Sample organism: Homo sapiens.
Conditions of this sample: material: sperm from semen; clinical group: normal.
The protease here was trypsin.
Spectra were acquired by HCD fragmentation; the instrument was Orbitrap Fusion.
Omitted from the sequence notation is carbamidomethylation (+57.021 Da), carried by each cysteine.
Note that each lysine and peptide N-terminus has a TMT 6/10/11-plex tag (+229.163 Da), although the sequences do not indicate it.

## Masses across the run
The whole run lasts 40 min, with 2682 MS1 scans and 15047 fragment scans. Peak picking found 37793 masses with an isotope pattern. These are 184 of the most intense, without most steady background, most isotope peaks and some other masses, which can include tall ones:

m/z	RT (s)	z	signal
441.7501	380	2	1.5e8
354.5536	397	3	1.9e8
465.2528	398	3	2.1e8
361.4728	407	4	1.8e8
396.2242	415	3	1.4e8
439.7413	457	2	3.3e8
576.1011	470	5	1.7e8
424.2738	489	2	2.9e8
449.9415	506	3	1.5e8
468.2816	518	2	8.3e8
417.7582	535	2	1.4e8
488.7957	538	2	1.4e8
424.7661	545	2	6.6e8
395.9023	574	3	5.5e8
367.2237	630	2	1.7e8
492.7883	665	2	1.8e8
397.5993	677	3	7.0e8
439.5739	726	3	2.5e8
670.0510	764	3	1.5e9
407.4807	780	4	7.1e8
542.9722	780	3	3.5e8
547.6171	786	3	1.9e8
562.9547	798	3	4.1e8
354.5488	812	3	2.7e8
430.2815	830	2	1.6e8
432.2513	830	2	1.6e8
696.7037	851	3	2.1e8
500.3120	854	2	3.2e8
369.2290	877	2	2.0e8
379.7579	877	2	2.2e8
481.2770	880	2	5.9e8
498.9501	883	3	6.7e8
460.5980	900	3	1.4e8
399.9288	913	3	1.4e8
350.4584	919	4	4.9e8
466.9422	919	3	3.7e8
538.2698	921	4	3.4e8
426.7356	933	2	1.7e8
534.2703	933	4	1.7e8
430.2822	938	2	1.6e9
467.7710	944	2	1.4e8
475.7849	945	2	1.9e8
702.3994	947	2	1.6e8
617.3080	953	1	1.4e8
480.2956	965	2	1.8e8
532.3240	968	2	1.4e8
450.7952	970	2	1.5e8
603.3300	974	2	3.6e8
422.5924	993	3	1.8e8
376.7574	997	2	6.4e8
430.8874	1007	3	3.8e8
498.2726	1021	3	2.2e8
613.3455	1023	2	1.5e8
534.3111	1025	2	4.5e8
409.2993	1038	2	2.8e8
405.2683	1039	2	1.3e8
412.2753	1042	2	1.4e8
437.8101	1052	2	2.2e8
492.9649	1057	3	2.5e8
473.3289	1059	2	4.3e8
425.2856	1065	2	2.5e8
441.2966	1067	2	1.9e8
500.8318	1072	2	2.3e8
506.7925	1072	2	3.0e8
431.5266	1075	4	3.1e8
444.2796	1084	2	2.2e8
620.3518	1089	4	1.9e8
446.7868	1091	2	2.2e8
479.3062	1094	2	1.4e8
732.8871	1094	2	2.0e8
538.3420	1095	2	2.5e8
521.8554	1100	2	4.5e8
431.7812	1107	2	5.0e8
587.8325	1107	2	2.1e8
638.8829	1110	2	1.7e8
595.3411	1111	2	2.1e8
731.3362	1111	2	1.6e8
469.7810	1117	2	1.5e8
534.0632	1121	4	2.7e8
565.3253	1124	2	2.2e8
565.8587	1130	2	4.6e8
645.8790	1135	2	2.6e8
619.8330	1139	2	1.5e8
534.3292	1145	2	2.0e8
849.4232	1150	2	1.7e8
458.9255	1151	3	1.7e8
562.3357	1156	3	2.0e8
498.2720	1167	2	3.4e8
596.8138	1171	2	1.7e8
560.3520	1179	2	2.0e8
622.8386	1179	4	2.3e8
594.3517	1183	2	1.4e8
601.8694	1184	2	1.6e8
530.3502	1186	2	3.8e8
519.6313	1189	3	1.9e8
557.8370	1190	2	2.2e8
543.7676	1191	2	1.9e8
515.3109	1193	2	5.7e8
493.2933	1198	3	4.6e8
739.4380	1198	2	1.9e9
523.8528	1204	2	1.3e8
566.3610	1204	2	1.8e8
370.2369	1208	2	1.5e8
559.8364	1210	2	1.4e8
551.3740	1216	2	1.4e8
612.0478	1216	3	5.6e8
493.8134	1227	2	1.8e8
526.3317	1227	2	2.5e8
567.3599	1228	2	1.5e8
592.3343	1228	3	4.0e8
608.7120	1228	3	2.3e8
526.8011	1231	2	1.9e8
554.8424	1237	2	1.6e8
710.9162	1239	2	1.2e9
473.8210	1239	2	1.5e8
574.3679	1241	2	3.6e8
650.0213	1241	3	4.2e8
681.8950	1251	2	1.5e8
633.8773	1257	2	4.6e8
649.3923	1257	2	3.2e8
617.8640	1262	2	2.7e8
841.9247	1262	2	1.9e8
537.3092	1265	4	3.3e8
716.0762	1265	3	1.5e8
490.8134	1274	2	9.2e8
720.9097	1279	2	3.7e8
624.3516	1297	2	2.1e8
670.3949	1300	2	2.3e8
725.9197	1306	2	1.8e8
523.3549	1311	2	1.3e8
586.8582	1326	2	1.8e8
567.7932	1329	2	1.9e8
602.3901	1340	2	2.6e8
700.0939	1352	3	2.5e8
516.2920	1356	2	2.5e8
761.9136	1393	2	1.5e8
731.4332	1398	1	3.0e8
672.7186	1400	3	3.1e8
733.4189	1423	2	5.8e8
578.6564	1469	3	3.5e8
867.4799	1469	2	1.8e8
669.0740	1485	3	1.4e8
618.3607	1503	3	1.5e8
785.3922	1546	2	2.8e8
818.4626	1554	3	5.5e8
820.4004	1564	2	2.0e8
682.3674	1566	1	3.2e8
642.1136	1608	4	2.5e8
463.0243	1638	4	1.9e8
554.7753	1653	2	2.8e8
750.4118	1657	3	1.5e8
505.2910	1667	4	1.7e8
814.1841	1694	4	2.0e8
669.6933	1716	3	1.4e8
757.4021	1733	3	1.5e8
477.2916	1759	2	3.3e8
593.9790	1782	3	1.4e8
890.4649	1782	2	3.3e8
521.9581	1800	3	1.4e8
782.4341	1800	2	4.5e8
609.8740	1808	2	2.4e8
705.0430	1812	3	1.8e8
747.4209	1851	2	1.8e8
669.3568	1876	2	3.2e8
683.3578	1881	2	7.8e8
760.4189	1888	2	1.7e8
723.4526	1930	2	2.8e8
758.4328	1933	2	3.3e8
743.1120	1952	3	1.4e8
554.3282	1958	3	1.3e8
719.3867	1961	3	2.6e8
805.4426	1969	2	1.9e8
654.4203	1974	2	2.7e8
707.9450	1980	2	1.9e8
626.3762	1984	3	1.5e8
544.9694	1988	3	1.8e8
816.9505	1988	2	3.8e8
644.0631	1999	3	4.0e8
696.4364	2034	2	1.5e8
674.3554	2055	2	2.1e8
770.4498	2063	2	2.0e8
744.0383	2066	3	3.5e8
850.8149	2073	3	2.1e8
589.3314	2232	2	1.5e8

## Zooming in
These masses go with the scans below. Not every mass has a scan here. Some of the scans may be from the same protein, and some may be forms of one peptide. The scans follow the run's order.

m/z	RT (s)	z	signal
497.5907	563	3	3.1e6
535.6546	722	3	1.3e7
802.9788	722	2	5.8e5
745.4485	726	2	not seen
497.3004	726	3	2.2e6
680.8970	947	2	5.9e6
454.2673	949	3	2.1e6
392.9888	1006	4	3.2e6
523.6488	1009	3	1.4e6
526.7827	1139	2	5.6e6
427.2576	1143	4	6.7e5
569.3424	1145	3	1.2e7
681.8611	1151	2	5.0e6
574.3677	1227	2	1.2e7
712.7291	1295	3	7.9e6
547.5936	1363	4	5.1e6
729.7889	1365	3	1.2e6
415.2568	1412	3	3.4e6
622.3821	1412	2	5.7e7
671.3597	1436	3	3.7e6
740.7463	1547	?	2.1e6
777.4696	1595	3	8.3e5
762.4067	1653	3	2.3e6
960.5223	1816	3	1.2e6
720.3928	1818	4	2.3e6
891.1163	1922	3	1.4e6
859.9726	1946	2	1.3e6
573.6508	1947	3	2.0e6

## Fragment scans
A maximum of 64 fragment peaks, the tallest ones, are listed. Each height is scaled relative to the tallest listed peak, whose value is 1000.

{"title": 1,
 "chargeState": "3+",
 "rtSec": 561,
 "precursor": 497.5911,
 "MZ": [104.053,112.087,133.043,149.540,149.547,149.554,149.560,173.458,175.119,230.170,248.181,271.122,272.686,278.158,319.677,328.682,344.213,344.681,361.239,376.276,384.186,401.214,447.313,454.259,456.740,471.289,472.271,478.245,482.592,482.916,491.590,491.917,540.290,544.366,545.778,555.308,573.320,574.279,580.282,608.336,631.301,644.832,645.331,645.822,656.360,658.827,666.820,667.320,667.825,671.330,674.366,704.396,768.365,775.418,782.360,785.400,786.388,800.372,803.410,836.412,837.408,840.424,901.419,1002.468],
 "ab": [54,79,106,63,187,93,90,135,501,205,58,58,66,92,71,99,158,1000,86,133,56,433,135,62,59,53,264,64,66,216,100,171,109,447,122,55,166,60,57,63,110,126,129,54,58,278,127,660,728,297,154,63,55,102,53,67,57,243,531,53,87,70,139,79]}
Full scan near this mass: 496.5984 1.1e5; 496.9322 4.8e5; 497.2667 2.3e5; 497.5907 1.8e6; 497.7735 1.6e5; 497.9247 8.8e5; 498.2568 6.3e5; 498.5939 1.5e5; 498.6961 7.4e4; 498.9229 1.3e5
Putative peptide: NQTTEMRPER
Chance of being right: 0.99
Other contenders: none
From: Cornulin (CRNN, Q9UBG3)
Interpreted peaks: y1 (175.119), y3 (401.214), y5++ (344.681), y9++ (574.279), b1 (344.213), b2 (472.271), b3 (573.320), b4 (674.366), b5 (803.410), b7++ (545.778), b9++ (658.827), y3-NH3 (384.186), y4-NH3 (540.290), y5-NH3 (671.330), y6-NH3 (800.372), y7-NH3 (901.419), y8-NH3 (1002.468), b2-H2O (454.259), b3-H2O (555.308), b4-H2O (656.360), b5-H2O (785.400), b5-NH3 (786.388), a5 (775.418), prec-H2O+++ (491.590), prec-NH3+++ (491.917), imm. M (104.053), imm. R-NH3 (112.087), cleaved tag (230.170)

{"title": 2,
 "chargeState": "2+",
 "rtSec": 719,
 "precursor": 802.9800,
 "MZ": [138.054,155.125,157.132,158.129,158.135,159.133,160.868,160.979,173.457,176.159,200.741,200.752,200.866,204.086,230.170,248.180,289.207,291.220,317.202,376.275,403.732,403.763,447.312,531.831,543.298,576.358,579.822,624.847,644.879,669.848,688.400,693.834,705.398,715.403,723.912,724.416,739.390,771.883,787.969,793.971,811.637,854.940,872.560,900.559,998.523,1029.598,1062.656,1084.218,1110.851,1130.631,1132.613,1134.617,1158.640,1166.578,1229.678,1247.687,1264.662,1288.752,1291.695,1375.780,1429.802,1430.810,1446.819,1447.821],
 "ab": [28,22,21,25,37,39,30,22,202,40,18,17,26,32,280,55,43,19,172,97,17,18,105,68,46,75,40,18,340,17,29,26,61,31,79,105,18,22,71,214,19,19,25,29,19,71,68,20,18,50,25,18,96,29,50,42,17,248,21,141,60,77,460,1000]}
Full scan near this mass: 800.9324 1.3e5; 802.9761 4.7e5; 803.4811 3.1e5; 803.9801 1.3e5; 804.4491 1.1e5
Putative peptide: SPEKEEAK
Chance of being right: 0.99
Other contenders: none
From: Neurofilament heavy polypeptide (NEFH, P12036)
Interpreted peaks: y1 (376.275), y2 (447.312), y3 (576.358), y4 (705.398), y5 (1062.656), y5++ (531.831), y7 (1288.752), y7++ (644.879), b1 (317.202), b3 (543.298), b4 (900.559), b5 (1029.598), b6 (1158.640), b6++ (579.822), b7 (1229.678), a1 (289.207), a4 (872.560), prec-H2O++ (793.971), cleaved tag (230.170)

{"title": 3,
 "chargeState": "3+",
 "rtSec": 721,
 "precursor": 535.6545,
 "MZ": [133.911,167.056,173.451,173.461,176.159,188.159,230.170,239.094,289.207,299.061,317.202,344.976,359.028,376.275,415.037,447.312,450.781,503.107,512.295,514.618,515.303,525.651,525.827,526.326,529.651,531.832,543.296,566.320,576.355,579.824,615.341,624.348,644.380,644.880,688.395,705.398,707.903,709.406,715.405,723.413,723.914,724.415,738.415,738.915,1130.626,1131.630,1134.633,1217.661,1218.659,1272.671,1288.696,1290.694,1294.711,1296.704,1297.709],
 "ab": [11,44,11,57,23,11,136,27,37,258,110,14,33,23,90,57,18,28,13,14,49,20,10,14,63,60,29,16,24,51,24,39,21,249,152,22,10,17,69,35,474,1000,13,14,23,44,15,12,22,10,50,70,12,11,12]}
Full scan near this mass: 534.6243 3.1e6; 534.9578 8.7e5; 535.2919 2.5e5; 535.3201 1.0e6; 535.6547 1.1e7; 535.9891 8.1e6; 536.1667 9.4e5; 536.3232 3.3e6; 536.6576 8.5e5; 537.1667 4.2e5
The same neutral mass as scan 2, in a different charge state and at about the same time. The peaks in common include that scan's b3, b6++, y1, y2, y3, y4, y5++ and y7++.
Putative peptide: SPEKEEAK
Chance of being right: 0.99
Other contenders: none
From: Neurofilament heavy polypeptide (NEFH, P12036)
Interpreted peaks: y1 (376.275), y2 (447.312), y3 (576.355), y4 (705.398), y5++ (531.832), y7++ (644.880), b1 (317.202), b3 (543.296), b4++ (450.781), b5++ (515.303), b6++ (579.824), b7++ (615.341), a1 (289.207), prec-H2O+++ (529.651), cleaved tag (230.170)

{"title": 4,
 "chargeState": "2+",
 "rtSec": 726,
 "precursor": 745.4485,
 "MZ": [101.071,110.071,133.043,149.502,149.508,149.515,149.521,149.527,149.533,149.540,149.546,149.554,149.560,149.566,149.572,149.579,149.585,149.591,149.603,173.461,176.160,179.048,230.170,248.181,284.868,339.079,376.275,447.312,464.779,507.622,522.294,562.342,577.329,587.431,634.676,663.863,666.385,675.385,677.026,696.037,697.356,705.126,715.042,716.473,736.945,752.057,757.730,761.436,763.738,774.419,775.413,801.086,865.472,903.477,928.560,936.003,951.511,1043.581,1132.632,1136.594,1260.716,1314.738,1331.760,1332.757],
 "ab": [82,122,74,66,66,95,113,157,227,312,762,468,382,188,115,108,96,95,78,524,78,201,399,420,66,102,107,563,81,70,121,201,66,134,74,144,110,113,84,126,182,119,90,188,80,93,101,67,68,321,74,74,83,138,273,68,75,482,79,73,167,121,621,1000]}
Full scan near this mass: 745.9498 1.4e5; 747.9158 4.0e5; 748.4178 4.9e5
Putative peptide: KEPDDAK
Chance of being right: 0.95
Other contenders: none
From: Neurofilament heavy polypeptide (NEFH, P12036)
Interpreted peaks: y1 (376.275), y2 (447.312), y3 (562.342), y5 (774.419), y6 (903.477), b1 (587.431), b2 (716.473), b4 (928.560), b4++ (464.779), b5 (1043.581), b5++ (522.294), prec-NH3++ (736.945), cleaved tag (230.170)

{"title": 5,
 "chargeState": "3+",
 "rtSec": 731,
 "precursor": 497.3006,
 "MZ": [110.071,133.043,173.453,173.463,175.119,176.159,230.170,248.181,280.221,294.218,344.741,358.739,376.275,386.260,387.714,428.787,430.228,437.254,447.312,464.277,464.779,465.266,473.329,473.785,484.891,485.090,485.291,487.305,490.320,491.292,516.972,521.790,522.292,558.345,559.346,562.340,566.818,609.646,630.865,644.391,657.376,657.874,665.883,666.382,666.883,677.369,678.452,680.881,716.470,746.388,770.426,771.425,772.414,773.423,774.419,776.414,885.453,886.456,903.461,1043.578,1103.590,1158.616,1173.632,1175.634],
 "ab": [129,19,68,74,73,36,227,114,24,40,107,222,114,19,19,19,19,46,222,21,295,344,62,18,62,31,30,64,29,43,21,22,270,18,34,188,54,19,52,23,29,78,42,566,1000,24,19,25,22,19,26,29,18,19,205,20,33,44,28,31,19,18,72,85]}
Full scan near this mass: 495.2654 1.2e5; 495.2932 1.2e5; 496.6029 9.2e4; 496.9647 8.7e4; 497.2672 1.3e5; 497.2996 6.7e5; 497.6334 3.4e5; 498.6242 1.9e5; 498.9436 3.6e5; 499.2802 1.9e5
The same neutral mass as scan 4, in a different charge state and at about the same time. Recurring here: that scan's b4++, b5, b5++, y1, y2, y3, y5 and y6.
Putative peptide: KEPDDAK
Chance of being right: 0.99
Other contenders: none
From: Neurofilament heavy polypeptide (NEFH, P12036)
Interpreted peaks: y1 (376.275), y2 (447.312), y3 (562.340), y4 (677.369), y5 (774.419), y5++ (387.714), y6 (903.461), b1++ (294.218), b2 (716.470), b2++ (358.739), b4++ (464.779), b5 (1043.578), b5++ (522.292), y6-H2O (885.453), prec-H2O+++ (491.292), cleaved tag (230.170)

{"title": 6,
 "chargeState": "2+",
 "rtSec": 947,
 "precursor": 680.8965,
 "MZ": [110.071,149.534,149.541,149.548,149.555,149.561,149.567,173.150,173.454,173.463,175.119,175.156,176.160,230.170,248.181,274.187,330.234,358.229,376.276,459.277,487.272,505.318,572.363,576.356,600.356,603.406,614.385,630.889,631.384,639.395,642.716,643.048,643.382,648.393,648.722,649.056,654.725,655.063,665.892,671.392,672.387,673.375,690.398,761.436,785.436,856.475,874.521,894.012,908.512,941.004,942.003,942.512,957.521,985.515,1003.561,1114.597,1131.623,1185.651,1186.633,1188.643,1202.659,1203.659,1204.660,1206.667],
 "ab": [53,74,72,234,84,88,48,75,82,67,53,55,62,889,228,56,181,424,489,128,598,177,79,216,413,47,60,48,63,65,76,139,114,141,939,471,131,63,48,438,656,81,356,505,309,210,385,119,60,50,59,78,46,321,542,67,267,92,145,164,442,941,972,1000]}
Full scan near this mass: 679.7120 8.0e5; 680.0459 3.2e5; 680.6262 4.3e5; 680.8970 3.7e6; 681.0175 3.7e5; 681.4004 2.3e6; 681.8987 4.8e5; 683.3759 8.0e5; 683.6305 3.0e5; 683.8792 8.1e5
Putative peptide: QELANAEK
Chance of being right: 0.99
Other contenders: none
From: Dynein axonemal heavy chain 10 (DNAH10, Q8IVF4)
Interpreted peaks: y1 (376.276), y2 (505.318), y3 (576.356), y4 (690.398), y5 (761.436), y6 (874.521), y7 (1003.561), b1 (358.229), b2 (487.272), b3 (600.356), b4 (671.392), b5 (785.436), b6 (856.475), b7 (985.515), y4-NH3 (673.375), a1 (330.234), a2 (459.277), a3 (572.363), a7 (957.521), prec-NH3++ (672.387), cleaved tag (230.170)

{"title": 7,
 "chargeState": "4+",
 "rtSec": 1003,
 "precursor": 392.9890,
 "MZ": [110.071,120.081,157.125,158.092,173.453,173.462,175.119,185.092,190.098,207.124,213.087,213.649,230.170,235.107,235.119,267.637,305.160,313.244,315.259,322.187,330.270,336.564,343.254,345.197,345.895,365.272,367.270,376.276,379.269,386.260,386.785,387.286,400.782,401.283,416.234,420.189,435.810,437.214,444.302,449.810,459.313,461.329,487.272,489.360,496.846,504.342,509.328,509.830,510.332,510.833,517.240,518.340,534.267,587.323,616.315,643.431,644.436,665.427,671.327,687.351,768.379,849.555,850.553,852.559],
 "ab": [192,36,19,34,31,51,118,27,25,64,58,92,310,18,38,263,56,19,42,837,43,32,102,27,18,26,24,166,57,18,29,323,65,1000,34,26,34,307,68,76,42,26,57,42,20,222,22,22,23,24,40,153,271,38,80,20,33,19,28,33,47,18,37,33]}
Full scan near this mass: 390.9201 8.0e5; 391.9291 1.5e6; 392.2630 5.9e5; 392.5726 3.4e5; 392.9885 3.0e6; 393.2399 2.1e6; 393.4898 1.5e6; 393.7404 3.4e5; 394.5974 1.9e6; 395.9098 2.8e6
Putative peptide: ITKPHPDFR
Chance of being right: 0.99
Other contenders: none
From: Dynein axonemal heavy chain 10 (DNAH10, Q8IVF4)
Interpreted peaks: y1 (175.119), y2 (322.187), y3 (437.214), y4 (534.267), y4++ (267.637), y5 (671.327), y6 (768.379), b1 (343.254), b2 (444.302), b3++ (401.283), b4++ (449.810), b5++ (518.340), b5+++ (345.895), y1-NH3 (158.092), y2-NH3 (305.160), y3-NH3 (420.189), y4-NH3 (517.240), b5-NH3++ (509.830), a1 (315.259), internal PD-CO (185.092), internal PH-CO (207.124), internal PD (213.087), internal PH (235.119), internal TK (459.313), imm. H (110.071), imm. F (120.081), cleaved tag (230.170), b5-NH3++ isotope (510.332), b5-NH3++ 2nd isotope (510.833)

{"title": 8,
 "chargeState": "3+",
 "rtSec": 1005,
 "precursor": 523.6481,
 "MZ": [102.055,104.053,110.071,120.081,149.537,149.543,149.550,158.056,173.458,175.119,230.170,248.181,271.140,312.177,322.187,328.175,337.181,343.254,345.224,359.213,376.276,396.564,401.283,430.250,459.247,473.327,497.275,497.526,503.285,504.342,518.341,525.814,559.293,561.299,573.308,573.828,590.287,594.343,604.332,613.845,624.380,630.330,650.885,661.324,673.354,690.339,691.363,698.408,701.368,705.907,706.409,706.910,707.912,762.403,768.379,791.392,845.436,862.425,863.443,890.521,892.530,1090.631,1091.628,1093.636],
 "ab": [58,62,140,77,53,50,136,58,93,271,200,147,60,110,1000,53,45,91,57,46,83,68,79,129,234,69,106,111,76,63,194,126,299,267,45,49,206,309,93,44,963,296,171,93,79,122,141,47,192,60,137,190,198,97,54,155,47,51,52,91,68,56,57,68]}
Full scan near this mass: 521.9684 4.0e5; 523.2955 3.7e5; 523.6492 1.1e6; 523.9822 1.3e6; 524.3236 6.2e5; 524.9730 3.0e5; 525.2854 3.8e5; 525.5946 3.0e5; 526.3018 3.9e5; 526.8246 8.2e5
Same neutral mass as scan 7, in a different charge state and at about the same time. Shared peaks include that scan's b1, b3++, b5++, y1, y2 and y6.
Putative peptide: ITKPHPDFR
Chance of being right: 0.95
Other contenders: none
From: Dynein axonemal heavy chain 10 (DNAH10, Q8IVF4)
Interpreted peaks: y1 (175.119), y2 (322.187), y6 (768.379), y8++ (613.845), b1 (343.254), b3++ (401.283), b5++ (518.341), b7++ (624.380), imm. H (110.071), imm. F (120.081), cleaved tag (230.170)

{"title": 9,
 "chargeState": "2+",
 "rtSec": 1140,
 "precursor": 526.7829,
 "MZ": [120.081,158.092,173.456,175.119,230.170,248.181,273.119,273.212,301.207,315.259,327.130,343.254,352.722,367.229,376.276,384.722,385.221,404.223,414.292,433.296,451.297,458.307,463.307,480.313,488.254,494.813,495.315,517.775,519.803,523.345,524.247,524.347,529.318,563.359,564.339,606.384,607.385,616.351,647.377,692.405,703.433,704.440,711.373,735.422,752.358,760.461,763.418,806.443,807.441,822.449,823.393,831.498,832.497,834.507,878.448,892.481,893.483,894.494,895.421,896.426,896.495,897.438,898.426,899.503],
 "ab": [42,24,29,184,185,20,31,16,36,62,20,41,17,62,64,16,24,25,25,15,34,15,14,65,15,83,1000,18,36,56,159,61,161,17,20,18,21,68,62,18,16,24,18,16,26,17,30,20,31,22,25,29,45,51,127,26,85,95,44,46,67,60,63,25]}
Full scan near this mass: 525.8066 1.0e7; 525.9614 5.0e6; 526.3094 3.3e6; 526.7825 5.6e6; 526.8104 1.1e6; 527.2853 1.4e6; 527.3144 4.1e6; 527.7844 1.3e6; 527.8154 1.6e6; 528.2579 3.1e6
Putative peptide: AIDSFDR
Chance of being right: 0.99
Other contenders: none
From: Dynein axonemal heavy chain 10 (DNAH10, Q8IVF4)
Interpreted peaks: y1 (175.119), y4 (524.247), y6 (752.358), b1 (301.207), b2 (414.292), b3 (529.318), b4 (616.351), b5 (763.418), b6 (878.448), y1-NH3 (158.092), y2-NH3 (273.119), a1 (273.212), a5 (735.422), prec-H2O++ (517.775), imm. F (120.081), cleaved tag (230.170)

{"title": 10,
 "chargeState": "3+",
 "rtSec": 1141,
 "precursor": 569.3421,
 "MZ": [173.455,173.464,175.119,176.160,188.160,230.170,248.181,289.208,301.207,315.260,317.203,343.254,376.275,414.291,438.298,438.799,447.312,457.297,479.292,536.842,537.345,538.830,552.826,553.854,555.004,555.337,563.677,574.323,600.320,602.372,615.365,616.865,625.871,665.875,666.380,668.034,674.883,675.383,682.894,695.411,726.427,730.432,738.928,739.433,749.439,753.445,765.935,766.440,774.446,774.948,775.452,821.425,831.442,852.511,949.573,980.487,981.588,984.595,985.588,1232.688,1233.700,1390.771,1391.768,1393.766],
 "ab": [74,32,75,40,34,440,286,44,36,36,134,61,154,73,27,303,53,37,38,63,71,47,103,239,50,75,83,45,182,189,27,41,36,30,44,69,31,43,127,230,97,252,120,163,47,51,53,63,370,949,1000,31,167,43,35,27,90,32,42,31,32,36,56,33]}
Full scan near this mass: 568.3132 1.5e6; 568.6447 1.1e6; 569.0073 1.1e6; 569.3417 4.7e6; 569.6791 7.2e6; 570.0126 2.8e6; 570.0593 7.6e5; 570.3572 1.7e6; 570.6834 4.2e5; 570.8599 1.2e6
Putative peptide: SPADKFPEK
Chance of being right: 0.99
Other contenders: none
From: Neurofilament heavy polypeptide (NEFH, P12036)
Interpreted peaks: y1 (376.275), y3 (602.372), y4 (749.439), y5++ (553.854), y8++ (695.411), b1 (317.203), b4 (600.320), b5++ (479.292), b6++ (552.826), b8++ (665.875), a1 (289.208), a3 (457.297), cleaved tag (230.170), b8++ isotope (666.380)

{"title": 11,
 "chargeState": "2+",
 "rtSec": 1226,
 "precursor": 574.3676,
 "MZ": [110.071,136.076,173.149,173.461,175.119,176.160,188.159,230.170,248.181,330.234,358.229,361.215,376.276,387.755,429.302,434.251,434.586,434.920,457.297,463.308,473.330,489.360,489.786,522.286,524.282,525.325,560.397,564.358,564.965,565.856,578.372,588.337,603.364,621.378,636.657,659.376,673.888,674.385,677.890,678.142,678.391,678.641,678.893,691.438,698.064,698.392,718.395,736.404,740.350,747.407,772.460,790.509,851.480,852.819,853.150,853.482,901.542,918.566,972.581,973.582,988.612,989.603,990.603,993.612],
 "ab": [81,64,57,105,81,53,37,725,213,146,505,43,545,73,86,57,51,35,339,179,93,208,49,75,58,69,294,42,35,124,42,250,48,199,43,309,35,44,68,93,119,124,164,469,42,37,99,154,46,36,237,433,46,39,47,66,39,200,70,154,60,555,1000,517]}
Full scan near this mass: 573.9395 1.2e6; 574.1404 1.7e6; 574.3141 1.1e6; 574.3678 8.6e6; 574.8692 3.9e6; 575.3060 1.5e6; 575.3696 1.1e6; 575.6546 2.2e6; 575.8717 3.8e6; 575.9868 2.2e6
Putative peptide: AGLGMLK
Chance of being right: 0.50
Other contenders: none
From: Dynein axonemal heavy chain 10 (DNAH10, Q8IVF4), if the peptide is right
Interpreted peaks: y1 (376.276), y2 (489.360), y5 (790.509), b2 (358.229), b5 (659.376), b6 (772.460), a2 (330.234), prec-NH3++ (565.856), cleaved tag (230.170)

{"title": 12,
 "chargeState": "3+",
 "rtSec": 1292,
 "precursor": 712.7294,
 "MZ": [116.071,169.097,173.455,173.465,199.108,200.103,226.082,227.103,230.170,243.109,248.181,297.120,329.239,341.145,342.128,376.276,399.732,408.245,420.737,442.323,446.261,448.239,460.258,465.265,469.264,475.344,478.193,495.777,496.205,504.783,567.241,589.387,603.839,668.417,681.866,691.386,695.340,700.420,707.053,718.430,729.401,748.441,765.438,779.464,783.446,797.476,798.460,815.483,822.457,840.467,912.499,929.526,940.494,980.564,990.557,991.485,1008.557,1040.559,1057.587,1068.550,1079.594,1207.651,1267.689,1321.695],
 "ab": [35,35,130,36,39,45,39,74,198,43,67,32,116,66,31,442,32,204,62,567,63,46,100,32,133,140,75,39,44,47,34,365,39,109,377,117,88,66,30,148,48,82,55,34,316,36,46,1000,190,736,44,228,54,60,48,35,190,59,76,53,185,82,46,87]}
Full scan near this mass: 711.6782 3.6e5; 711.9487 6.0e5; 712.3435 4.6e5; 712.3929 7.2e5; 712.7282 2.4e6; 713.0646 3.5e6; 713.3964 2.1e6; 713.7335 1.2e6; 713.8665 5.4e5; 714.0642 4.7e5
Putative peptide: VIPEDGPAAQNPENVK
Chance of being right: 0.99
Other contenders: none
From: 2-oxoglutarate dehydrogenase complex component E1 (OGDH, Q02218)
Interpreted peaks: y1 (376.276), y2 (475.344), y3 (589.387), y4 (718.430), y5 (815.483), y5++ (408.245), y6 (929.526), y6++ (465.265), y7 (1057.587), b1 (329.239), b2 (442.323), b4 (668.417), b5 (783.446), b6 (840.467), b8 (1008.557), b9 (1079.594), b10 (1207.651), b11 (1321.695), y4-H2O (700.420), y5-H2O (797.476), y5-NH3 (798.460), y5-NH3++ (399.732), y6-NH3 (912.499), y7-NH3 (1040.559), b5-H2O (765.438), b6-H2O (822.457), a8 (980.564), prec-NH3+++ (707.053), internal PA (169.097), internal PE-CO (199.108), internal AQ (200.103), internal PE (227.103), internal QN (243.109), internal NPE (341.145), internal PED (342.128), internal PEDGP (496.205), internal PEDGPA (567.241), cleaved tag (230.170)

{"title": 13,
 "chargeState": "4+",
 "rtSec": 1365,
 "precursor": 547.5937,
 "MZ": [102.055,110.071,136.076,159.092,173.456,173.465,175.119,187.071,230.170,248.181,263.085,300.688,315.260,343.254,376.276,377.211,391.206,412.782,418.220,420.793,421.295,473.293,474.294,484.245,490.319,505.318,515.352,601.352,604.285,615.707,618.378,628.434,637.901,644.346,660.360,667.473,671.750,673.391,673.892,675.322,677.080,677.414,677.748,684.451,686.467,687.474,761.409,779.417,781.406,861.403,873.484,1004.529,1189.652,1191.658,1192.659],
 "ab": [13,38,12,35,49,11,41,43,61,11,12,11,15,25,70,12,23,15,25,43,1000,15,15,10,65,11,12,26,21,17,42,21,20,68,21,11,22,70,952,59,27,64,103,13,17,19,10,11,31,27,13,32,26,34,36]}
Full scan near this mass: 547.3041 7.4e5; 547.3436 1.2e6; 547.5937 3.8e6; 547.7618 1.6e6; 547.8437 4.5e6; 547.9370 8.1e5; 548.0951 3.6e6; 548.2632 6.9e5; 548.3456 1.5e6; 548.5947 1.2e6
Putative peptide: IMGETLKDPVIKR
Chance of being right: 0.99
Other contenders: none
From: Dynein axonemal heavy chain 10 (DNAH10, Q8IVF4)
Interpreted peaks: y1 (175.119), y5++ (421.295), y12+++ (615.707), b1 (343.254), b2 (474.294), b4 (660.360), b5 (761.409), b8++ (673.892), b12+++ (671.750), y2-NH3 (515.352), y3-NH3 (628.434), y5-NH3++ (412.782), a1 (315.260), internal GE (187.071), internal KD (473.293), internal PVIK (667.473), imm. E (102.055), cleaved tag (230.170)

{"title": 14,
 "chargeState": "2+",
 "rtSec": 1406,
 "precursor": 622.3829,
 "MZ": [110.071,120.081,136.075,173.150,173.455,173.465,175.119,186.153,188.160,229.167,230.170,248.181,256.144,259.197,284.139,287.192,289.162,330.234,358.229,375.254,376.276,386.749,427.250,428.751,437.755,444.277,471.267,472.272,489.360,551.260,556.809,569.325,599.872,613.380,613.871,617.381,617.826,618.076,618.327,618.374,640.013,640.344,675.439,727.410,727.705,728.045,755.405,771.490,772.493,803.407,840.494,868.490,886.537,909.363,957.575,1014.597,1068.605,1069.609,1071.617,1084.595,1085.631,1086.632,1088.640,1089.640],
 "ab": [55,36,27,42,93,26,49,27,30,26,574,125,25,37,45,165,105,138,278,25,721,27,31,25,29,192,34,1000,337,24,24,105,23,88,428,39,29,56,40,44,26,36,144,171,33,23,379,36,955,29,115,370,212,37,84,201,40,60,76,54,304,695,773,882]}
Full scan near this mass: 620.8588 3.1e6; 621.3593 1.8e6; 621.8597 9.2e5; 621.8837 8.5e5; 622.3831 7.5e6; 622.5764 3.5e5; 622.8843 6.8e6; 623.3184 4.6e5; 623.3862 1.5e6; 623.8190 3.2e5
Putative peptide: GANPWIK
Chance of being right: 0.99
Other contenders: none
From: Pyruvate dehydrogenase E1 component subunit alpha, testis-specific form, mitochondrial (PDHA2, P29803)
Interpreted peaks: y1 (376.276), y2 (489.360), y3 (675.439), y4 (772.493), y4++ (386.749), y5 (886.537), y6 (957.575), b1 (287.192), b2 (358.229), b3 (472.272), b4 (569.325), b5 (755.405), b6 (868.490), a1 (259.197), a2 (330.234), a3 (444.277), a5 (727.410), a6 (840.494), prec-H2O++ (613.380), prec-NH3++ (613.871), internal PW-CO (256.144), internal PW (284.139), cleaved tag (230.170)

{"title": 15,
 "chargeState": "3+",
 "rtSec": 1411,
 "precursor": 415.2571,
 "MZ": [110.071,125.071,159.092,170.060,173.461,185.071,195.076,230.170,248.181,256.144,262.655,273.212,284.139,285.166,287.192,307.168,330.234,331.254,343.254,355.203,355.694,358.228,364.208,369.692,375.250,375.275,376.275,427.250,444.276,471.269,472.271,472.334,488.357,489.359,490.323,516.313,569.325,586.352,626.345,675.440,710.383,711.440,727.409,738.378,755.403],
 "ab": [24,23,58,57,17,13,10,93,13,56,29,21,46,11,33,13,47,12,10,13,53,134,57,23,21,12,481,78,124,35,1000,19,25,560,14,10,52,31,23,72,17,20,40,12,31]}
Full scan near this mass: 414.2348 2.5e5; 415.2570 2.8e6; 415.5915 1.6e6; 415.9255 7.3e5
Same neutral mass as scan 14, in a different charge state and at about the same time. Recurring here: that scan's b1, b2, b3, b4, b5, y1, y2 and y3.
Putative peptide: GANPWIK
Chance of being right: 0.99
Other contenders: none
From: Pyruvate dehydrogenase E1 component subunit alpha, testis-specific form, mitochondrial (PDHA2, P29803)
Interpreted peaks: y1 (376.275), y2 (489.359), y3 (675.440), b1 (287.192), b2 (358.228), b3 (472.271), b4 (569.325), b5 (755.403), y2-NH3 (472.334), b5-NH3 (738.378), a2 (330.234), a3 (444.276), a5 (727.409), internal PW-CO (256.144), internal PW (284.139), imm. W (159.092), cleaved tag (230.170)

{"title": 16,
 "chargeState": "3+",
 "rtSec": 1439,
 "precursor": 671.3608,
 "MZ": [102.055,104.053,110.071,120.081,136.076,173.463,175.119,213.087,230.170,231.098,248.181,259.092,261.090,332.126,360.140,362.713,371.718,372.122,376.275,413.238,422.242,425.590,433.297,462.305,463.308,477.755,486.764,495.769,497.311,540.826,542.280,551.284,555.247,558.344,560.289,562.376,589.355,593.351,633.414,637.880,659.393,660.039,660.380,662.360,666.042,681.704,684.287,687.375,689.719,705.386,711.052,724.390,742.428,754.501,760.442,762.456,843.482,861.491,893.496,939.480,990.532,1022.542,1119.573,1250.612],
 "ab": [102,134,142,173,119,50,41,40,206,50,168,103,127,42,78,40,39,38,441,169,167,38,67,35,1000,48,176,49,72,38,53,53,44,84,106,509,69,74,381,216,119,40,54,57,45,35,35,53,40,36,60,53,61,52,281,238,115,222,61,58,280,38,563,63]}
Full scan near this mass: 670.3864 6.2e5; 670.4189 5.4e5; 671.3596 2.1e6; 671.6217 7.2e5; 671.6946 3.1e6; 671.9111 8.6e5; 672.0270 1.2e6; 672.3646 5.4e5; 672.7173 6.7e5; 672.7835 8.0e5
Putative peptide: TLNTTTEEMEAVSK
Chance of being right: 0.99
Other contenders: none
From: Dynein axonemal heavy chain 10 (DNAH10, Q8IVF4)
Interpreted peaks: y1 (376.275), y2 (463.308), y3 (562.376), y4 (633.414), y5 (762.456), y6 (893.496), y7 (1022.542), b3 (558.344), b4 (659.393), b5 (760.442), b6 (861.491), b7 (990.532), b8 (1119.573), b9 (1250.612), b5-H2O (742.428), b6-H2O (843.482), internal TE-H2O (213.087), internal TE (231.098), internal EE (259.092), internal EM (261.090), internal MEA (332.126), internal TEE (360.140), imm. E (102.055), imm. M (104.053), cleaved tag (230.170)

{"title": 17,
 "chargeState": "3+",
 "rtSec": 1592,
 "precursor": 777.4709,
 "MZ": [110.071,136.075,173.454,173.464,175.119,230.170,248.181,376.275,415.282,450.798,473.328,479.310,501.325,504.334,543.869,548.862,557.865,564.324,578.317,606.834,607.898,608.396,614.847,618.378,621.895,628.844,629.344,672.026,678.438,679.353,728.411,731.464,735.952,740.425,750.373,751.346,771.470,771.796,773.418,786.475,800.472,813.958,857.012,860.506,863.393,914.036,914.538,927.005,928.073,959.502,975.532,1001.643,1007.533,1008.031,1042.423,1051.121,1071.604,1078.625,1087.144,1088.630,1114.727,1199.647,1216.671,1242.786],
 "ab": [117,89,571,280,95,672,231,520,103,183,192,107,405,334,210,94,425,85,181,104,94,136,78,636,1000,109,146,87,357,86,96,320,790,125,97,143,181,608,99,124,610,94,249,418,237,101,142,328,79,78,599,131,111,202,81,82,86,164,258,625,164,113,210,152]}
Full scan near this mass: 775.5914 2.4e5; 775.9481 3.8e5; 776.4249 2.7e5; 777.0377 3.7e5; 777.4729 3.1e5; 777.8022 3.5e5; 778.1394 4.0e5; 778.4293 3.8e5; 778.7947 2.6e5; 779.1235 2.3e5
Putative peptide: LKEATIQLDELNQK
Chance of being right: 0.99
Other contenders: none
From: Dynein axonemal heavy chain 10 (DNAH10, Q8IVF4)
Interpreted peaks: y1 (376.275), y2 (504.334), y3 (618.378), y4 (731.464), y5 (860.506), y6 (975.532), y8 (1216.671), b3++ (415.282), b4++ (450.798), b5 (1001.643), b5++ (501.325), b6 (1114.727), b6++ (557.865), b7 (1242.786), b7++ (621.895), b8++ (678.438), b9++ (735.952), b10++ (800.472), b11++ (857.012), b12++ (914.036), y8-NH3 (1199.647), b6-H2O++ (548.862), prec-H2O+++ (771.470), prec-NH3+++ (771.796), cleaved tag (230.170), b12++ isotope (914.538)

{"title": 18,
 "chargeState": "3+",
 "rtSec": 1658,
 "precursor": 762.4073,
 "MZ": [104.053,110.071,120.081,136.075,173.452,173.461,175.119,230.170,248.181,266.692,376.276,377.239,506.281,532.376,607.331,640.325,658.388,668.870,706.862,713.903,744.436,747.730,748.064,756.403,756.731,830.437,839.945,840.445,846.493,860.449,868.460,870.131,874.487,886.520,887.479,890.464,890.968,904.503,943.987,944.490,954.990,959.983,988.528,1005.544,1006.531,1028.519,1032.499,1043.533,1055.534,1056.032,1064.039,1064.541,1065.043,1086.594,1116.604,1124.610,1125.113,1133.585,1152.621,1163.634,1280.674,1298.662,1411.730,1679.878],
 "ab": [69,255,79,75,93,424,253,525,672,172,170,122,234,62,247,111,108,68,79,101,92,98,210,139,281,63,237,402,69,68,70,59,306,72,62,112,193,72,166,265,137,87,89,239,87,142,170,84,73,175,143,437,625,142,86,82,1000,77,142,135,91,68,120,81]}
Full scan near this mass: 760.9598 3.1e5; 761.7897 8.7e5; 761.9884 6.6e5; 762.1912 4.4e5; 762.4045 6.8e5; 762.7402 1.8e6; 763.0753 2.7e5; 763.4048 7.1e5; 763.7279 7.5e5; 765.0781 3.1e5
Putative peptide: FETPGIMQFTNEEKR
Chance of being right: 0.99
Other contenders: none
From: 2-oxoglutarate dehydrogenase complex component E1 (OGDH, Q02218)
Interpreted peaks: y1 (175.119), y2 (532.376), y2++ (266.692), y5 (904.503), y7 (1152.621), y9 (1411.730), y12++ (839.945), y13++ (890.464), y14++ (954.990), b1 (377.239), b2 (506.281), b3 (607.331), b6 (874.487), b8 (1133.585), y5-NH3 (887.479), y6-NH3 (988.528), a6 (846.493), prec-H2O+++ (756.403), prec-NH3+++ (756.731), imm. M (104.053), imm. F (120.081), cleaved tag (230.170), y12++ isotope (840.445), y13++ isotope (890.968)

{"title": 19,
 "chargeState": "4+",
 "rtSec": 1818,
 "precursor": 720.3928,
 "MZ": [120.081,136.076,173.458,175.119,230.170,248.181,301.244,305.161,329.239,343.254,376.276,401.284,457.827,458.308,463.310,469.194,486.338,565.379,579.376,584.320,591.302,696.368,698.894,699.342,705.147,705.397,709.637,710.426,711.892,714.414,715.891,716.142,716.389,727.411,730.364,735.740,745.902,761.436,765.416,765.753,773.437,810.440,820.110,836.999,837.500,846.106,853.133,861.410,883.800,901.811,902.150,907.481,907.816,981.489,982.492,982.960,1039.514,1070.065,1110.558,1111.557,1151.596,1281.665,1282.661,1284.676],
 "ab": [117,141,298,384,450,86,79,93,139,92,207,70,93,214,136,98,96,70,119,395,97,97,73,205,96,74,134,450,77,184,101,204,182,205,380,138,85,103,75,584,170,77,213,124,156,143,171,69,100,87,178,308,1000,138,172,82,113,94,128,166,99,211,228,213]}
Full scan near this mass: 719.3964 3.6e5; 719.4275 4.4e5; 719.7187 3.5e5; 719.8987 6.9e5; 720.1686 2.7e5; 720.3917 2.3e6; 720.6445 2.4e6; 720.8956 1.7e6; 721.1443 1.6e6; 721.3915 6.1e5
Putative peptide: ITKLGWFDCQKDDYVFR
Chance of being right: 0.99
Other contenders: none
From: Exportin-7 (XPO7, Q9UIA9)
Interpreted peaks: y1 (175.119), y4 (584.320), y5 (699.342), y9++ (730.364), y11++ (861.410), y13++ (982.960), y14++ (1039.514), y16+++ (846.106), b1 (343.254), b3++ (401.284), b4++ (457.827), b5++ (486.338), b6++ (579.376), b8++ (710.426), b12+++ (727.411), b13+++ (765.753), b14+++ (820.110), b15+++ (853.133), b16+++ (902.150), y2-NH3 (305.161), y8-H2O (1281.665), y8-NH3 (1282.661), prec-H2O++++ (715.891), prec-NH3++++ (716.142), imm. F (120.081), imm. Y (136.076), cleaved tag (230.170), prec-NH3++++ isotope (716.389)
Likely also present: VFFGEGDGIIR [z=2] - y4 (458.308), b7 (981.489), y10 (1110.558), b9 (1151.596)

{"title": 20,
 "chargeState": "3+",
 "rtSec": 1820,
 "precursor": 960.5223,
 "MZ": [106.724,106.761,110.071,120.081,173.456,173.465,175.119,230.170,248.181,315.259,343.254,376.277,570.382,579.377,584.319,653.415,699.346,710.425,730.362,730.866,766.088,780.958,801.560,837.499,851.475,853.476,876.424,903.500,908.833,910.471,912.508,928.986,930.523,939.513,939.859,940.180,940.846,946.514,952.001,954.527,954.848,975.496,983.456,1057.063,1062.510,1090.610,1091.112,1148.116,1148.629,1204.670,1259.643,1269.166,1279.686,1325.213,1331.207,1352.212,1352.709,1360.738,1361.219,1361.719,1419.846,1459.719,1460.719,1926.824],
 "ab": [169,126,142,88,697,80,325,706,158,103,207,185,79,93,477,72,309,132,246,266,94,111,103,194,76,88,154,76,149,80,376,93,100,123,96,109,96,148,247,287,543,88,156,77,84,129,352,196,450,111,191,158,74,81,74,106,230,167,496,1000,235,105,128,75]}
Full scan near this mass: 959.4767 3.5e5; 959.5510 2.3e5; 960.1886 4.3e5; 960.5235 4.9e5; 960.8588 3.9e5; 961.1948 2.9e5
Putative peptide: ITKLGWFDCQKDDYVFR isolated at M+1
Chance of being right: 0.85
Other contenders: none
From: Exportin-7 (XPO7, Q9UIA9)
Interpreted peaks: y1 (175.119), y4 (584.319), y5 (699.346), y9 (1459.719), y9++ (730.362), b1 (343.254), b3 (801.560), b6++ (579.377), b8 (1419.846), b8++ (710.425), b12++ (1090.610), b13++ (1148.116), y16-H2O++ (1259.643), a1 (315.259), imm. F (120.081), cleaved tag (230.170), y9++ isotope (730.866), b12++ isotope (1091.112), y9 isotope (1460.719)

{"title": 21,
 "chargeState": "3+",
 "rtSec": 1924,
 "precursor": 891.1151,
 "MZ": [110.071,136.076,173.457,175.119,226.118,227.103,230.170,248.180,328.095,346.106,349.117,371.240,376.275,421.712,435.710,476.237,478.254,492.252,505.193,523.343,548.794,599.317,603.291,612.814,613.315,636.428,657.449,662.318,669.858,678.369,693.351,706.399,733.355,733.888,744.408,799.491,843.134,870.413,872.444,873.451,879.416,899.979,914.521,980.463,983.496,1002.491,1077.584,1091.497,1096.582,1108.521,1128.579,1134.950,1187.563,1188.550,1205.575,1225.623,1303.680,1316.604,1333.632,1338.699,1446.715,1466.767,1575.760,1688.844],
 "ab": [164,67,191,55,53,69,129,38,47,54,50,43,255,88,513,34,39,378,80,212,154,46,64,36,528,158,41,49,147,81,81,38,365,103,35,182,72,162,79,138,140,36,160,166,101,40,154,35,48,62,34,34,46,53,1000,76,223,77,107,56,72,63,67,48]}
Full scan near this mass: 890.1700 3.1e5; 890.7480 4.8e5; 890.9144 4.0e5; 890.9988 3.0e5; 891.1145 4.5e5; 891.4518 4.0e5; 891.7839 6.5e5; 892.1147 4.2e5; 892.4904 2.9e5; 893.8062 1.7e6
Putative peptide: DMWAHLLELQPQTGESSSGISR
Chance of being right: 0.99
Other contenders: none
From: Dynein axonemal heavy chain 10 (DNAH10, Q8IVF4)
Interpreted peaks: y1 (175.119), y7 (693.351), y9 (879.416), y10 (980.463), y11 (1108.521), y12 (1205.575), y12++ (603.291), y13 (1333.632), y14 (1446.715), y15 (1575.760), y16 (1688.844), b2 (476.237), b3 (662.318), b4 (733.355), b5 (870.413), b5++ (435.710), b6 (983.496), b6++ (492.252), b7 (1096.582), b7++ (548.794), b8 (1225.623), b8++ (613.315), b9 (1338.699), b9++ (669.858), b10 (1466.767), b10++ (733.888), y11-NH3 (1091.497), y12-H2O (1187.563), y12-NH3 (1188.550), y13-NH3 (1316.604), internal QP (226.118), imm. H (110.071), cleaved tag (230.170)

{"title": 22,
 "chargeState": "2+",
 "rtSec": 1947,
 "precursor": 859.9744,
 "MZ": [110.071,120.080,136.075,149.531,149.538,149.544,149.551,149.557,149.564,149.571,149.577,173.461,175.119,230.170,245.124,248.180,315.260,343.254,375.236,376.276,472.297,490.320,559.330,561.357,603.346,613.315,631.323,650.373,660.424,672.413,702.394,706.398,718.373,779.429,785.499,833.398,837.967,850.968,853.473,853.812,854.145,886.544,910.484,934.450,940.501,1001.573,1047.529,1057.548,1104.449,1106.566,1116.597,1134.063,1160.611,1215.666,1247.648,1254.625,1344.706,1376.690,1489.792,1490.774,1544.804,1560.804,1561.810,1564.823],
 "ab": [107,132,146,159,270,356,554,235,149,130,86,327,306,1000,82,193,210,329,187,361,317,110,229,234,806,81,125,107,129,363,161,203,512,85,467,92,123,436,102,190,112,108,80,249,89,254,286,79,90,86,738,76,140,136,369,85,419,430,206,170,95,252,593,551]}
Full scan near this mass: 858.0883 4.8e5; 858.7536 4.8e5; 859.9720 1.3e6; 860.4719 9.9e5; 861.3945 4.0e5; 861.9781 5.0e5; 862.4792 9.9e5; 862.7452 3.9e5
Putative peptide: LESLLTDDVEISR
Chance of being right: 0.99
Other contenders: none
From: Dynein axonemal heavy chain 10 (DNAH10, Q8IVF4)
Interpreted peaks: y1 (175.119), y3 (375.236), y5 (603.346), y6 (718.373), y7 (833.398), y8 (934.450), y9 (1047.529), y10 (1160.611), y11 (1247.648), y12 (1376.690), b1 (343.254), b2 (472.297), b3 (559.330), b4 (672.413), b5 (785.499), b6 (886.544), b7 (1001.573), b8 (1116.597), b9 (1215.666), b10 (1344.706), y2-NH3 (245.124), a1 (315.260), prec-H2O++ (850.968), cleaved tag (230.170)

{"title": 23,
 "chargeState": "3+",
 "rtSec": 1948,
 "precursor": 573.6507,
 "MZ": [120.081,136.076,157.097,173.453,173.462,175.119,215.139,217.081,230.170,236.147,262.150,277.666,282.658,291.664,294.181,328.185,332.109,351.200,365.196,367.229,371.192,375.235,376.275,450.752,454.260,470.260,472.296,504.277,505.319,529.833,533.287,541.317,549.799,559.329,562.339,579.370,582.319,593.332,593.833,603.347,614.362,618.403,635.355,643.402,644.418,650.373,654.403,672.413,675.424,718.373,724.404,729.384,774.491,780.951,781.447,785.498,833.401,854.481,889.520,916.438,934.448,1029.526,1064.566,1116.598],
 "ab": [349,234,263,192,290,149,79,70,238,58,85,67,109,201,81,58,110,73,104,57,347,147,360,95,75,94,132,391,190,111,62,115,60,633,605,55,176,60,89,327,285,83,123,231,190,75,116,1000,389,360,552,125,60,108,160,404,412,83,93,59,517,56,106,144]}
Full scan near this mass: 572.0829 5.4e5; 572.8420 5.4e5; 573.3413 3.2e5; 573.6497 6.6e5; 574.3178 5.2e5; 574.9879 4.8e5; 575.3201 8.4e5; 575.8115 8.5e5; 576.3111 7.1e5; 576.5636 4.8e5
The same neutral mass as scan 22, at another charge and at about the same time. Shared peaks include that scan's b5, b8, y1, y3, y5, y6, y7 and y8.
Putative peptide: LESLLTDDVEISR
Chance of being right: 0.99
Other contenders: none
From: Dynein axonemal heavy chain 10 (DNAH10, Q8IVF4)
Interpreted peaks: y1 (175.119), y2 (262.150), y3 (375.235), y4 (504.277), y5 (603.347), y6 (718.373), y7 (833.401), y8 (934.448), b2 (472.296), b3 (559.329), b4 (672.413), b5 (785.498), b8 (1116.598), y8-H2O (916.438), y9-H2O (1029.526), b3-H2O (541.317), b4-H2O (654.403), a4 (644.418), internal TDD (332.109), cleaved tag (230.170)

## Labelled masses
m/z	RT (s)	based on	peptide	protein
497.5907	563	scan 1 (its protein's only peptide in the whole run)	NQTTEMRPER	CRNN (rests on one peptide)
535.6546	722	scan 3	SPEKEEAK	NEFH
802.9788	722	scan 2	SPEKEEAK	NEFH
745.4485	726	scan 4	KEPDDAK	NEFH
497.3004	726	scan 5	KEPDDAK	NEFH
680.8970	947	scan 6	QELANAEK	DNAH10
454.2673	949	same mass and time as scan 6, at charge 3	QELANAEK	DNAH10
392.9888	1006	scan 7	ITKPHPDFR	DNAH10
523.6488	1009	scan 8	ITKPHPDFR	DNAH10
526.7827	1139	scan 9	AIDSFDR	DNAH10
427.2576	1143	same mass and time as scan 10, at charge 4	SPADKFPEK	NEFH
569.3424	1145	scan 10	SPADKFPEK	NEFH
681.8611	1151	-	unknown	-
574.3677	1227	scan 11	AGLGMLK (only a guess)	DNAH10, if the peptide is right
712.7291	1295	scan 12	VIPEDGPAAQNPENVK	OGDH
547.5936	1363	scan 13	IMGETLKDPVIKR	DNAH10
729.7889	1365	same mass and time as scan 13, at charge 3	IMGETLKDPVIKR	DNAH10
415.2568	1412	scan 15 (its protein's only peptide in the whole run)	GANPWIK	PDHA2 (rests on one peptide)
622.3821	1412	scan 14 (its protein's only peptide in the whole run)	GANPWIK	PDHA2 (rests on one peptide)
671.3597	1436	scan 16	TLNTTTEEMEAVSK	DNAH10
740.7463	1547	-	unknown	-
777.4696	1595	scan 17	LKEATIQLDELNQK	DNAH10
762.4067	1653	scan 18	FETPGIMQFTNEEKR	OGDH
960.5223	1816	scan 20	ITKLGWFDCQKDDYVFR isolated at M+1	XPO7
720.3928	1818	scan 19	ITKLGWFDCQKDDYVFR	XPO7
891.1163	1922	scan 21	DMWAHLLELQPQTGESSSGISR	DNAH10
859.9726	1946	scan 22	LESLLTDDVEISR	DNAH10
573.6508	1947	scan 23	LESLLTDDVEISR	DNAH10

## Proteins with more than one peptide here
- Scans 2, 3, 4, 5 and 10: 3 peptides of Neurofilament heavy polypeptide (NEFH, P12036). These scans cover residues 532-539, 776-784 and 931-937 of its 1020 residues.
- Scans 6, 7, 8, 9, 13, 16, 17, 21, 22 and 23: 8 peptides of Dynein axonemal heavy chain 10 (DNAH10, Q8IVF4). These scans cover residues 1235-1242, 1517-1529, 3054-3067, 3219-3232, 3395-3407, 3955-3963, 4093-4099 and 4175-4196 of its 4471 residues. Scan 11 may belong here too.
- Scans 12 and 18: 2 peptides of 2-oxoglutarate dehydrogenase complex component E1 (OGDH, Q02218). These scans cover residues 238-252 and 884-899 of its 1023 residues.